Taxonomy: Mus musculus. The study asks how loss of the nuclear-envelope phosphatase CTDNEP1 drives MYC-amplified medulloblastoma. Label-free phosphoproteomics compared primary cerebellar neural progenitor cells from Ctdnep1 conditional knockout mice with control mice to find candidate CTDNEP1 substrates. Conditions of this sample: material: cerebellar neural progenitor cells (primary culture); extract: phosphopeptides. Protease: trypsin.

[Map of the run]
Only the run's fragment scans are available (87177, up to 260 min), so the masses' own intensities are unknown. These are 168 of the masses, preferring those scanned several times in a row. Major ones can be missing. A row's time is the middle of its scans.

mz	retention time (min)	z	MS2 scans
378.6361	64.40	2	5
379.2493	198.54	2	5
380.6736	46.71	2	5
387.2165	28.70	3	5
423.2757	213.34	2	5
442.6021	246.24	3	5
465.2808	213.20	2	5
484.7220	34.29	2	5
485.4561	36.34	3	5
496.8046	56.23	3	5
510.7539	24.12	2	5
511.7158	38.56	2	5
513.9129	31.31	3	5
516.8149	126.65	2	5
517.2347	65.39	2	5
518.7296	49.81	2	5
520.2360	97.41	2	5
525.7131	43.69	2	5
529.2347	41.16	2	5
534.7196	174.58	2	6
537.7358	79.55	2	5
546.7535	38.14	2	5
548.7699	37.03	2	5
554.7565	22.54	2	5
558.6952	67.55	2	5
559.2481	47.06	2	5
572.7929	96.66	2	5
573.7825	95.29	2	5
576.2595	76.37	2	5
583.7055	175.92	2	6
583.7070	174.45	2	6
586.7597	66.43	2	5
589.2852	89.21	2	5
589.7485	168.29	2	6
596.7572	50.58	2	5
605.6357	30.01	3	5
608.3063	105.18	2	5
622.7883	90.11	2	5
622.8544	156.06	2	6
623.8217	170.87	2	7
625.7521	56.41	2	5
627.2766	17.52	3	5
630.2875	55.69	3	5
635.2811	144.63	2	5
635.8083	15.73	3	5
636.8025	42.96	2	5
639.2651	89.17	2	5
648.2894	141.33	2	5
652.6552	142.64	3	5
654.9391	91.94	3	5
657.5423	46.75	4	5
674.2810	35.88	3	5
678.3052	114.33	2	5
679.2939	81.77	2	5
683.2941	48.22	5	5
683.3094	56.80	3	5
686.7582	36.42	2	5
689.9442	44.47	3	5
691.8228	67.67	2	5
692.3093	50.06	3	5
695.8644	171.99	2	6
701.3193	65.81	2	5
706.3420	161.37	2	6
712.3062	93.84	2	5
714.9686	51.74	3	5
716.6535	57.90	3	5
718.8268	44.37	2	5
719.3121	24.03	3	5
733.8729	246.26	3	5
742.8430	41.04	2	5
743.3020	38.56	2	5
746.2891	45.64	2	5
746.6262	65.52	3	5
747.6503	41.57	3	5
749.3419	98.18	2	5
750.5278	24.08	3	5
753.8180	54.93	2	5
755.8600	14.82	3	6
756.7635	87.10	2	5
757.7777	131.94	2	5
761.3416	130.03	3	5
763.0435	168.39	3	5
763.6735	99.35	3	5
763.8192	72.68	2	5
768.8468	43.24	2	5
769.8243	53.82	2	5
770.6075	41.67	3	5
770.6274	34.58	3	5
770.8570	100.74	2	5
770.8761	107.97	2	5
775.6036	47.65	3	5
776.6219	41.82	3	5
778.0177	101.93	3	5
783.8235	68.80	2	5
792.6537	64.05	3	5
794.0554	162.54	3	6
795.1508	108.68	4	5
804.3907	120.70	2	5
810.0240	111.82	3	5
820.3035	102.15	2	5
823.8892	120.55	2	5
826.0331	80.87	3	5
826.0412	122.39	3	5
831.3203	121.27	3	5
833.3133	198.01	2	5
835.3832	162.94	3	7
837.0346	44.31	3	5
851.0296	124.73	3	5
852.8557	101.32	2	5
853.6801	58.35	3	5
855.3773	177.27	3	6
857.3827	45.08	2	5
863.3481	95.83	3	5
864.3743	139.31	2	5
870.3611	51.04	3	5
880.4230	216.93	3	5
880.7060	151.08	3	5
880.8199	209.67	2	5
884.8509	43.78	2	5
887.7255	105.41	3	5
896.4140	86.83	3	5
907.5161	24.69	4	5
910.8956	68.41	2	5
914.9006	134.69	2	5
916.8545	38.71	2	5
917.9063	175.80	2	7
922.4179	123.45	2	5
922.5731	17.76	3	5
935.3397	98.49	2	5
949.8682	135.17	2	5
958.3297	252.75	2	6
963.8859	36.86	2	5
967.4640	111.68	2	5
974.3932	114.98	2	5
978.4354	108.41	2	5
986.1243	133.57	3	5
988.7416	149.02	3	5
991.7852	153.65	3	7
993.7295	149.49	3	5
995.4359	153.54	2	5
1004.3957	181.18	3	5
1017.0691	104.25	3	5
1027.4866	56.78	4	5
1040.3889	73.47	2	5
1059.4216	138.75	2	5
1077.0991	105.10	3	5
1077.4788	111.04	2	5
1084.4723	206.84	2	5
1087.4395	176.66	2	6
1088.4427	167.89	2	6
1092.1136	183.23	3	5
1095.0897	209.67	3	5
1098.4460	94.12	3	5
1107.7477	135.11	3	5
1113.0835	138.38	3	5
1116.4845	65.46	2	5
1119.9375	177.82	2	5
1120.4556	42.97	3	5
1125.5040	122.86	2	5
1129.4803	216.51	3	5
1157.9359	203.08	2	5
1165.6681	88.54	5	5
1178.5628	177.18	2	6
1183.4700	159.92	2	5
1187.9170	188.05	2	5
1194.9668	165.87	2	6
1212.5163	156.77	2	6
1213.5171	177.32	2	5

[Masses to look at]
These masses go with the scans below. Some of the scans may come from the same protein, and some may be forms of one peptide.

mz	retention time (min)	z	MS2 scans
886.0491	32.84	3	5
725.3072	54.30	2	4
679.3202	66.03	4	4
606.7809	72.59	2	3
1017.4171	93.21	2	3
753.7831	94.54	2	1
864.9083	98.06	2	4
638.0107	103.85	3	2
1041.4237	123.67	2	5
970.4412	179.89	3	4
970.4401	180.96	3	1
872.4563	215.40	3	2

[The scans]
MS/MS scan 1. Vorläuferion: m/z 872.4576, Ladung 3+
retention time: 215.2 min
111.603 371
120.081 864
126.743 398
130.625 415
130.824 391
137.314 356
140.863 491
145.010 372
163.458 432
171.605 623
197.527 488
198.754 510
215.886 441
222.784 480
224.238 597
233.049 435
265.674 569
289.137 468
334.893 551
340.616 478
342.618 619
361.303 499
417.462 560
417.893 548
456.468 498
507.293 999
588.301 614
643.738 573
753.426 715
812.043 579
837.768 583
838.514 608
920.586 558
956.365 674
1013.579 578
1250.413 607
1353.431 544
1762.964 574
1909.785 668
Possible identities:
  ERPISLGIFPLPAGDGLLT[Phospho]PDTQK (35%)
From: C-Jun-amino-terminal kinase-interacting protein 4 (Spag9, Q58A65), if the peptide is right
Fragment annotation: 120.081 immonium F | 507.293 b9^2 | 588.301 y5 | 753.426 b7 | 1013.579 b9

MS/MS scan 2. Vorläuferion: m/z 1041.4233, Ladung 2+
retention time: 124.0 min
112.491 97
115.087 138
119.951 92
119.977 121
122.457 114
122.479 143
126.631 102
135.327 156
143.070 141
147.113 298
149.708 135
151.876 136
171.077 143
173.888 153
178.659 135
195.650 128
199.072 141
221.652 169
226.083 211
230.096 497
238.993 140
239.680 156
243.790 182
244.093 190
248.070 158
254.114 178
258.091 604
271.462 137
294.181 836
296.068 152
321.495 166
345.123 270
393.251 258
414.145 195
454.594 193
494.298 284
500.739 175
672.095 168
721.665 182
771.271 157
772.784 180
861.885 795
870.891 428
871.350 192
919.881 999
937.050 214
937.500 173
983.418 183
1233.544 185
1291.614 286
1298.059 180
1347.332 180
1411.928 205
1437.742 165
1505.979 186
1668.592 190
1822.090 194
Possible identities:
  NEPC[Carbamidomethyl]SSSSS[Phospho]ESDLQTVFK (45%)
  NEPC[Carbamidomethyl]SSSS[Phospho]SESDLQTVFK (10%)
  NEPC[Carbamidomethyl]SSS[Phospho]SSESDLQTVFK (10%)
  NEPC[Carbamidomethyl]SS[Phospho]SSSESDLQTVFK (10%)
The peaks do not settle the modification site.
From: Putative E3 ubiquitin-protein ligase UBR7 (Ubr7, Q8BU04), if the peptide is right
Fragment annotation, taking the likeliest candidate: 147.113 y1 | 226.083 b2-H2O | 244.093 b2 | 294.181 y2 | 345.123 int(PC[Carbamidomethyl]S) | 393.251 y3 | 494.298 y4 | 870.891 y16-H3PO4^2 | 871.350 y15^2 | 919.881 y16^2 | 937.500 y8 | 1233.544 y10

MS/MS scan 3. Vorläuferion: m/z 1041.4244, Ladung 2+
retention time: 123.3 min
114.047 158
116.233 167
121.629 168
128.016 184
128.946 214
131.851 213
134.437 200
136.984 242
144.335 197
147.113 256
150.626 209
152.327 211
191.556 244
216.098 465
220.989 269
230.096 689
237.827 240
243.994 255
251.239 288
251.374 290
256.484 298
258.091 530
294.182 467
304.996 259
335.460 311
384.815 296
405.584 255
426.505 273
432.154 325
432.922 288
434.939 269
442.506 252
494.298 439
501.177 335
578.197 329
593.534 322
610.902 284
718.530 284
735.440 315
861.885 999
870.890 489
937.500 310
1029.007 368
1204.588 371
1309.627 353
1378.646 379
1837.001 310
Possible identities:
  NEPC[Carbamidomethyl]SSSS[Phospho]SESDLQTVFK (35%)
  NEPC[Carbamidomethyl]SSSSS[Phospho]ESDLQTVFK (35%)
  NEPC[Carbamidomethyl]SSS[Phospho]SSESDLQTVFK (10%)
The peaks do not settle the modification site.
From: Putative E3 ubiquitin-protein ligase UBR7 (Ubr7, Q8BU04)
Fragment annotation, taking the likeliest candidate: 147.113 y1 | 216.098 a2 | 294.182 y2 | 432.154 int(PC[Carbamidomethyl]SS) | 494.298 y4 | 501.177 b4 | 735.440 y6 | 870.890 y16-H3PO4^2 | 937.500 y8 | 1309.627 y12-H3PO4

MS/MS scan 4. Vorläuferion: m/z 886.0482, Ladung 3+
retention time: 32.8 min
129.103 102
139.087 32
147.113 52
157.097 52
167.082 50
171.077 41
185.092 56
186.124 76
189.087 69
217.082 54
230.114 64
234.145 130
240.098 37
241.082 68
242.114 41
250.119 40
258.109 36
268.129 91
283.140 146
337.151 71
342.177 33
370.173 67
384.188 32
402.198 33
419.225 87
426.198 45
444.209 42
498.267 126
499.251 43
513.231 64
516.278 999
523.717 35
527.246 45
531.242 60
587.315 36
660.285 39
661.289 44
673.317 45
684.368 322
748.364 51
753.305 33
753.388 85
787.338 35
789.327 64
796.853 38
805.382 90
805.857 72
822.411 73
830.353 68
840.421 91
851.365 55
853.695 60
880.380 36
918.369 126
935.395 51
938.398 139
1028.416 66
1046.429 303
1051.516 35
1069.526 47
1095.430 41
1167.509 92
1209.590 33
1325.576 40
Possible identities:
  TDGKEEEEQPSTSATQSS[Phospho]PAPGQSK (98%)
From: Histone acetyltransferase p300 (Ep300, B2RWS6)
Fragment annotation: 129.103 y1-H2O | 147.113 y1 | 157.097 int(PS-CO) | 167.082 int(PS-H2O) | 185.092 int(PS) | 186.124 int(GK) | 189.087 a2 | 217.082 b2 | 230.114 int(TQ) | 234.145 y2 | 240.098 int(EQ-H2O) | 258.109 int(EQ) | 283.140 int(PGQ) | 370.173 int(PGQS) | 384.188 b4-H2O | 402.198 b4 | 419.225 y4 | 444.209 int(GKEE) | 498.267 y5-H2O | 499.251 y5-NH3 | 513.231 b5-H2O | 516.278 y5 | 523.717 b9^2 | 531.242 b5 | 587.315 y6 | 660.285 b6 | 684.368 y7 | 753.388 y8-H3PO4 | 789.327 b7 | 796.853 y16-H2O^2 | 805.857 y16^2 | 840.421 y9-H3PO4 | 851.365 y8 | 880.380 precursor-NH3^3 | 918.369 b8 | 938.398 y9 | 1028.416 b9-H2O | 1046.429 b9 | 1069.526 y11-H3PO4 | 1167.509 y11 | 1325.576 y13

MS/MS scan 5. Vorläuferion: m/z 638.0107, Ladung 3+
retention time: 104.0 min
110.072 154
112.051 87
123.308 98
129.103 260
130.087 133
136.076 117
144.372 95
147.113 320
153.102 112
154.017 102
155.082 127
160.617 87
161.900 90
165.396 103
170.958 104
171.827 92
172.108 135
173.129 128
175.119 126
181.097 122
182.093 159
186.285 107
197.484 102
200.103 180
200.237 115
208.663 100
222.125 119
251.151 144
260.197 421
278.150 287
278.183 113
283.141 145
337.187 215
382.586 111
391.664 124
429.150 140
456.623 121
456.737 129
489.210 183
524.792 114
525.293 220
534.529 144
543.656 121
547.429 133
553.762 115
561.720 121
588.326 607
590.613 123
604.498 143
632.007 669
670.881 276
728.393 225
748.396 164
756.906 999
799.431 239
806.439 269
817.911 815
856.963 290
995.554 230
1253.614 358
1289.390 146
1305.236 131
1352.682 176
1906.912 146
Possible identities:
  QATVGDVNTDRPGLLDLK (90%)
From: Acyl-CoA-binding protein (Dbi, P31786)
Fragment annotation: 129.103 y1-H2O | 130.087 y1-NH3 | 147.113 y1 | 155.082 int(PG) | 172.108 a2 | 182.093 b2-H2O | 200.103 b2 | 260.197 y2 | 283.141 b3-H2O | 632.007 precursor-H2O^3 | 670.881 y12^2 | 728.393 y13^2 | 748.396 y14-NH3^2 | 756.906 y14^2 | 806.439 y15^2 | 817.911 b16-H2O^2 | 856.963 y16^2

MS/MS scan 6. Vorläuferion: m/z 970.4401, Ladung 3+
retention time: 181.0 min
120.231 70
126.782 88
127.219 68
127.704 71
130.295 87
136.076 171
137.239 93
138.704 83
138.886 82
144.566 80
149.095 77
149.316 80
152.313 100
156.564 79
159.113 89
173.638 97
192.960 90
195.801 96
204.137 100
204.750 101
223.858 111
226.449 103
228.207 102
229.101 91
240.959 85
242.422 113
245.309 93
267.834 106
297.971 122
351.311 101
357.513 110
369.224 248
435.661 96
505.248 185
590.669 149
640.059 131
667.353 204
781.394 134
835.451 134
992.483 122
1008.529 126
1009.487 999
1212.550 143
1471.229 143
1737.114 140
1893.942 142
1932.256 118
Possible identities:
  S[Phospho]VLTAGGVSGEELDENYVPMNPNSPPR (25%)
  SVLT[Phospho]AGGVSGEELDENYVPMNPNSPPR (10%)
  SVLTAGGVSGEELDENY[Phospho]VPMNPNSPPR (10%)
  SVLTAGGVS[Phospho]GEELDENYVPMNPNSPPR (10%)
The peaks do not settle the modification site.
From: GRB2-associated-binding protein 1 (Gab1, Q9QYY0), if the peptide is right
Fragment annotation, taking the likeliest candidate: 136.076 immonium Y | 369.224 y3 | 505.248 y9^2 | 667.353 y6 | 781.394 y7 | 1009.487 y9

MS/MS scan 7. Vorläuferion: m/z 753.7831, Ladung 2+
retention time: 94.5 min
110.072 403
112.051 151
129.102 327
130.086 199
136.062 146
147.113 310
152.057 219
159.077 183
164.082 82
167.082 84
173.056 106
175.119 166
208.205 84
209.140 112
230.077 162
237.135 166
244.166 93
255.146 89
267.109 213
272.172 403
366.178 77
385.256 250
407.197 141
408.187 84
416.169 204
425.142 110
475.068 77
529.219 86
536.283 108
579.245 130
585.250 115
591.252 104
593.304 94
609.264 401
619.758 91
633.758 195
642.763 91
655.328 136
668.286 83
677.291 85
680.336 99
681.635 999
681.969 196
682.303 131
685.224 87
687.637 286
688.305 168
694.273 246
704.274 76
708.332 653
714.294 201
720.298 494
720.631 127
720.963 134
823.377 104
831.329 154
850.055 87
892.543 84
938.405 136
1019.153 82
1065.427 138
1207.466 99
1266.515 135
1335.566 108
Possible identities:
  DASS[Phospho]QDC[Carbamidomethyl]YDIPR (60%)
  DAS[Phospho]SQDC[Carbamidomethyl]YDIPR (20%)
The peaks do not settle the modification site.
From: GRB2-associated-binding protein 1 (Gab1, Q9QYY0), if the peptide is right
Fragment annotation, taking the likeliest candidate: 159.077 a2 | 175.119 y1 | 255.146 y2-NH3 | 272.172 y2 | 385.256 y3 | 823.377 y6 | 938.405 y7

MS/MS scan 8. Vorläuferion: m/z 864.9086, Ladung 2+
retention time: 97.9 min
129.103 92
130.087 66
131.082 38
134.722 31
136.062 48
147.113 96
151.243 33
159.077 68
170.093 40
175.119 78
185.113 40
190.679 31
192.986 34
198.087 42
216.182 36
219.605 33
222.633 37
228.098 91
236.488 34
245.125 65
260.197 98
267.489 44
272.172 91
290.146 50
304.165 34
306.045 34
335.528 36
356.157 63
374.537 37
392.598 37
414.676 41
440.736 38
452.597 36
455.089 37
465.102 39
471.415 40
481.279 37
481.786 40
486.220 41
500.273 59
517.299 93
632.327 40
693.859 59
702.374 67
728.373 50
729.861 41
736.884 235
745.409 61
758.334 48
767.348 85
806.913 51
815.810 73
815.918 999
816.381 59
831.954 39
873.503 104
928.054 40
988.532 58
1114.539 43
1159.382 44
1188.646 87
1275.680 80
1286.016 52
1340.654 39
Possible identities:
  SAS[Phospho]QSSLDKLDQELK (99%)
From: C-Jun-amino-terminal kinase-interacting protein 4 (Spag9, Q58A65)
Fragment annotation: 129.103 y1-H2O | 130.087 y1-NH3 | 131.082 a2 | 147.113 y1 | 159.077 b2 | 228.098 b3-H3PO4 | 260.197 y2 | 356.157 b4-H3PO4 | 486.220 int(LDQE) | 500.273 y4-NH3 | 517.299 y4 | 632.327 y5 | 693.859 y12-NH3^2 | 702.374 y12^2 | 736.884 y13-H3PO4^2 | 745.409 y6 | 758.334 b8-H3PO4 | 815.918 precursor-H3PO4^2 | 873.503 y7 | 988.532 y8 | 1114.539 b11-H3PO4 | 1188.646 y10 | 1275.680 y11

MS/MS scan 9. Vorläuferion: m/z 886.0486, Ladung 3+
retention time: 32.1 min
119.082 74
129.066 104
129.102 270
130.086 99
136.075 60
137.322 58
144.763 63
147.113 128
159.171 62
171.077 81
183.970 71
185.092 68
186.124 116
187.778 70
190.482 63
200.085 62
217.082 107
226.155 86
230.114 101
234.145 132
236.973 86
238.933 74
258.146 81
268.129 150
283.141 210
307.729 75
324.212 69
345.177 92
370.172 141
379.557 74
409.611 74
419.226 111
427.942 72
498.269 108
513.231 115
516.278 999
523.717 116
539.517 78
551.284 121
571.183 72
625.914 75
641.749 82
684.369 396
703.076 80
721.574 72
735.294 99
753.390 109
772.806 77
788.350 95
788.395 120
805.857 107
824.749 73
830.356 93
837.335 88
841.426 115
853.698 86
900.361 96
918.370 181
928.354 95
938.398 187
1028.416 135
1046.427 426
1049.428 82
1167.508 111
Same precursor as scan 4. The peaks in common include that scan's y1, y2, y4, y5, y7, y9, y11 and y16^2.
Possible identities:
  TDGKEEEEQPSTSATQSS[Phospho]PAPGQSK (85%)
From: Histone acetyltransferase p300 (Ep300, B2RWS6)
Fragment annotation: 129.102 y1-H2O | 130.086 y1-NH3 | 147.113 y1 | 185.092 int(PS) | 186.124 int(GK) | 217.082 b2 | 230.114 int(TQ) | 234.145 y2 | 258.146 int(KE) | 283.141 int(PGQ) | 345.177 y3-NH3 | 370.172 int(PGQS) | 419.226 y4 | 498.269 y5-H2O | 513.231 b5-H2O | 516.278 y5 | 523.717 b9^2 | 684.369 y7 | 753.390 y8-H3PO4 | 805.857 y16^2 | 900.361 b8-H2O | 918.370 b8 | 938.398 y9 | 1028.416 b9-H2O | 1046.427 b9 | 1049.428 y10-NH3 | 1167.508 y11

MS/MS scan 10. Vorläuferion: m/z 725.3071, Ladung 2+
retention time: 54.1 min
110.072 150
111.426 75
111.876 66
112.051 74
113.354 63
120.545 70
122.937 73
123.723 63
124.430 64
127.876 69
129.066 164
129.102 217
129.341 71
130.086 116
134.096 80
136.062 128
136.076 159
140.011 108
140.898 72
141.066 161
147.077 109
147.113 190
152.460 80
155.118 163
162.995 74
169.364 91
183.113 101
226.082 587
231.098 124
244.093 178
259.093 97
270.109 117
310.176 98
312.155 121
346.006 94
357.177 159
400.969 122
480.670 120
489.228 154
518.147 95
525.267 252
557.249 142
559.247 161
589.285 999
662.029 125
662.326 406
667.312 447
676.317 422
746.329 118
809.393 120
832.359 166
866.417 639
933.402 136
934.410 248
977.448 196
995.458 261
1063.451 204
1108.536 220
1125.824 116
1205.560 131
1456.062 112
Possible identities:
  SSS[Phospho]LEGFHSQYK (90%)
  S[Phospho]SSLEGFHSQYK (5%)
The peaks do not settle the modification site.
From: GRB2-associated-binding protein 1 (Gab1, Q9QYY0)
Fragment annotation, taking the likeliest candidate: 110.072 immonium H | 129.102 y1-H2O | 130.086 y1-NH3 | 136.076 immonium Y | 147.077 a2 | 147.113 y1 | 244.093 b3-H3PO4 | 310.176 y2 | 357.177 b4-H3PO4 | 489.228 y8-H2O^2 | 525.267 y4 | 589.285 y10-H3PO4^2 | 662.326 y5 | 676.317 precursor-H3PO4^2 | 809.393 y6 | 866.417 y7 | 977.448 y8-H2O | 995.458 y8 | 1108.536 y9

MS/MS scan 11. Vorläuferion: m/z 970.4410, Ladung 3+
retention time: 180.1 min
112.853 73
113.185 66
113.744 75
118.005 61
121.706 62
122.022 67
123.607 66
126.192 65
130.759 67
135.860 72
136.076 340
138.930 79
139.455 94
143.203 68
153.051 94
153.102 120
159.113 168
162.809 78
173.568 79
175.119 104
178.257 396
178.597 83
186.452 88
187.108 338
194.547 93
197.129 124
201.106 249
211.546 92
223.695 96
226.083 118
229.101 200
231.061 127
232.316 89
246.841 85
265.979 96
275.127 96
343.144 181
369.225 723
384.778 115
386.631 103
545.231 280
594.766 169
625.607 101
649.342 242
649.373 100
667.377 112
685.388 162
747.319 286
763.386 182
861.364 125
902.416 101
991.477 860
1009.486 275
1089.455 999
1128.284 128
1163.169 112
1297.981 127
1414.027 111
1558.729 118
Possible identities:
  SVLTAGGVSGEELDENYVPMNPNS[Phospho]PPR (90%)
From: GRB2-associated-binding protein 1 (Gab1, Q9QYY0)
Fragment annotation: 136.076 immonium Y | 159.113 a2 | 175.119 y1 | 187.108 b2 | 197.129 int(VP) | 201.106 int(PM-CO) | 229.101 int(PM) | 343.144 int(PMN) | 369.225 y3 | 545.231 y9^2 | 594.766 y10^2 | 649.342 y6-H3PO4 | 667.377 b8-H2O | 685.388 b8 | 747.319 y6 | 763.386 y7-H3PO4 | 861.364 y7 | 991.477 y9-H3PO4 | 1089.455 y9 | 1558.729 b16

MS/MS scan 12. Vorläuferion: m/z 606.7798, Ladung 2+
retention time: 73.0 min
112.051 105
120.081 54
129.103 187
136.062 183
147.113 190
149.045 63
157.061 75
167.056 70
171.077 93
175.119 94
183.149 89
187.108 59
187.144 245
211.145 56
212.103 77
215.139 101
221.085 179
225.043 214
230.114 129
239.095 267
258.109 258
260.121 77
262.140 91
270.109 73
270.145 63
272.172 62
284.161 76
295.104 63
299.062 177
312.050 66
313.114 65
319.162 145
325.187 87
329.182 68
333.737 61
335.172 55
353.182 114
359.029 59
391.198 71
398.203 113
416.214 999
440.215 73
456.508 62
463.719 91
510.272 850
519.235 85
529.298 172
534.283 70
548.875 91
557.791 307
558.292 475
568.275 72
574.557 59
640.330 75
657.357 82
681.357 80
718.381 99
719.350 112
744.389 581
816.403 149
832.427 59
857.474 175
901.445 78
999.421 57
Possible identities:
  SS[Phospho]TLSQLPGDK (65%)
  S[Phospho]STLSQLPGDK (30%)
The peaks do not settle the modification site.
From: C-Jun-amino-terminal kinase-interacting protein 4 (Spag9, Q58A65)
Fragment annotation, taking the likeliest candidate: 129.103 y1-H2O | 147.113 y1 | 157.061 b2-H3PO4 | 258.109 b3-H3PO4 | 262.140 y2 | 270.109 int(PGD) | 319.162 y3 | 329.182 y6^2 | 398.203 y4-H2O | 416.214 y4 | 529.298 y5 | 557.791 precursor-H3PO4^2 | 640.330 y6-NH3 | 657.357 y6 | 744.389 y7 | 857.474 y8

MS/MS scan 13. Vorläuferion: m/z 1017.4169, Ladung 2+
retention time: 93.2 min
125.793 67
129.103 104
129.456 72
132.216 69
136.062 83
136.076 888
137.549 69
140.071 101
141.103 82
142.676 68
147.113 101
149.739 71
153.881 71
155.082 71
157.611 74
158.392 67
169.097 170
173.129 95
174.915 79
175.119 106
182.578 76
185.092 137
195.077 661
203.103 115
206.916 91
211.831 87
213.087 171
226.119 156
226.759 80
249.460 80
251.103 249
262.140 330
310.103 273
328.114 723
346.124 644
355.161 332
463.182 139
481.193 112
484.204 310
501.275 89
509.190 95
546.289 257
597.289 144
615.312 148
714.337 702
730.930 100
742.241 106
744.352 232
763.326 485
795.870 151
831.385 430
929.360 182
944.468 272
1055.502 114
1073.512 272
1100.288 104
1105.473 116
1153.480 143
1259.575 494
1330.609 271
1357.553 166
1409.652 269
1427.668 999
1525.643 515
Possible identities:
  ETDYPAGEELSES[Phospho]GQVDK (98%)
From: C-Jun-amino-terminal kinase-interacting protein 4 (Spag9, Q58A65)
Fragment annotation: 129.103 y1-H2O | 136.076 immonium Y | 141.103 int(PA-CO) | 147.113 y1 | 169.097 int(PA) | 203.103 a2 | 213.087 b2-H2O | 226.119 int(PAG) | 262.140 y2 | 328.114 b3-H2O | 346.124 b3 | 355.161 int(PAGE) | 481.193 a4 | 484.204 int(PAGEE) | 509.190 b4 | 546.289 y5 | 597.289 int(PAGEEL) | 615.312 y6-H3PO4 | 714.337 y14-H3PO4^2 | 744.352 y7-H3PO4 | 763.326 y14^2 | 795.870 y15-H3PO4^2 | 831.385 y8-H3PO4 | 929.360 y8 | 944.468 y9-H3PO4 | 1073.512 y10-H3PO4 | 1105.473 b10 | 1153.480 y10-H2O | 1259.575 y12-H3PO4 | 1330.609 y13-H3PO4 | 1357.553 y12 | 1427.668 y14-H3PO4 | 1525.643 y14

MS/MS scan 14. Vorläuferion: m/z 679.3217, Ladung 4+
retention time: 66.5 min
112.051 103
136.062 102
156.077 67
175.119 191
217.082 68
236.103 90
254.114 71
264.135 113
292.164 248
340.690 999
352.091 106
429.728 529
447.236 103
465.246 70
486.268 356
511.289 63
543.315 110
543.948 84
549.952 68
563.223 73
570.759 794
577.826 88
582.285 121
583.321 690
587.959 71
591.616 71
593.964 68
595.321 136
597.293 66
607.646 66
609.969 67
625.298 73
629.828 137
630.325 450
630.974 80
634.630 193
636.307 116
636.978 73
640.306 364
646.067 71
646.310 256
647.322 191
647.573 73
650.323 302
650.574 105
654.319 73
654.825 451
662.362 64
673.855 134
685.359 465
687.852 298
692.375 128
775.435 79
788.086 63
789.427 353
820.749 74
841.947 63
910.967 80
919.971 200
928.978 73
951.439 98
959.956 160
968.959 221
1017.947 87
Possible identities:
  SS[Phospho]PKT[Phospho]PPRRPVPVADC[Carbamidomethyl]EPPPVDR (70%)
  S[Phospho]SPKT[Phospho]PPRRPVPVADC[Carbamidomethyl]EPPPVDR (15%)
The peaks do not settle the modification site.
From: GRB2-associated-binding protein 1 (Gab1, Q9QYY0)
Fragment annotation, taking the likeliest candidate: 175.119 y1 | 254.114 b3-H3PO4 | 292.164 y5^2 | 340.690 y6^2 | 352.091 b3 | 486.268 y4 | 563.223 b5-H3PO4 | 583.321 y5 | 654.825 precursor-H3PO4^4 | 662.362 y6-H2O | 685.359 y18^3 | 820.749 y21^3 | 951.439 y8-H2O | 968.959 b17-H3PO4^2 | 1017.947 b17^2

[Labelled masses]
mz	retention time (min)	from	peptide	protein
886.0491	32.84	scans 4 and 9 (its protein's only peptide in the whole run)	TDGKEEEEQPSTSATQSS[Phospho]PAPGQSK	Ep300 (rests on one peptide)
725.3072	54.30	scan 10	SSS[Phospho]LEGFHSQYK (site uncertain)	Gab1
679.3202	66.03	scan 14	SS[Phospho]PKT[Phospho]PPRRPVPVADC[Carbamidomethyl]EPPPVDR (site uncertain)	Gab1
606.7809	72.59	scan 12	SS[Phospho]TLSQLPGDK (site uncertain)	Spag9
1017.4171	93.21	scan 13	ETDYPAGEELSES[Phospho]GQVDK	Spag9
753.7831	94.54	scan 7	DASS[Phospho]QDC[Carbamidomethyl]YDIPR (uncertain)	Gab1, if the peptide is right
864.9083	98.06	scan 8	SAS[Phospho]QSSLDKLDQELK	Spag9
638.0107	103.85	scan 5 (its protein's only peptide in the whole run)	QATVGDVNTDRPGLLDLK	Dbi (rests on one peptide)
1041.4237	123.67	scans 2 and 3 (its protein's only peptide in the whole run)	NEPC[Carbamidomethyl]SSSSS[Phospho]ESDLQTVFK (only a guess)	Ubr7, if the peptide is right (rests on one peptide)
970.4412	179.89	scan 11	SVLTAGGVSGEELDENYVPMNPNS[Phospho]PPR	Gab1
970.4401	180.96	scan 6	S[Phospho]VLTAGGVSGEELDENYVPMNPNSPPR (only a guess)	Gab1, if the peptide is right
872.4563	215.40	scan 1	ERPISLGIFPLPAGDGLLT[Phospho]PDTQK (only a guess)	Spag9, if the peptide is right

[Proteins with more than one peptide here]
- Scans 8, 12 and 13: 3 peptides of C-Jun-amino-terminal kinase-interacting protein 4 (Spag9, Q58A65). These scans cover residues 593-603, 728-742 and 803-820 of its 1321 residues. Scan 1 may belong here too.
- Scans 10, 11 and 14: 3 peptides of GRB2-associated-binding protein 1 (Gab1, Q9QYY0). These scans cover residues 418-429, 432-458 and 500-522 of its 695 residues. Scans 6 and 7 may belong here too.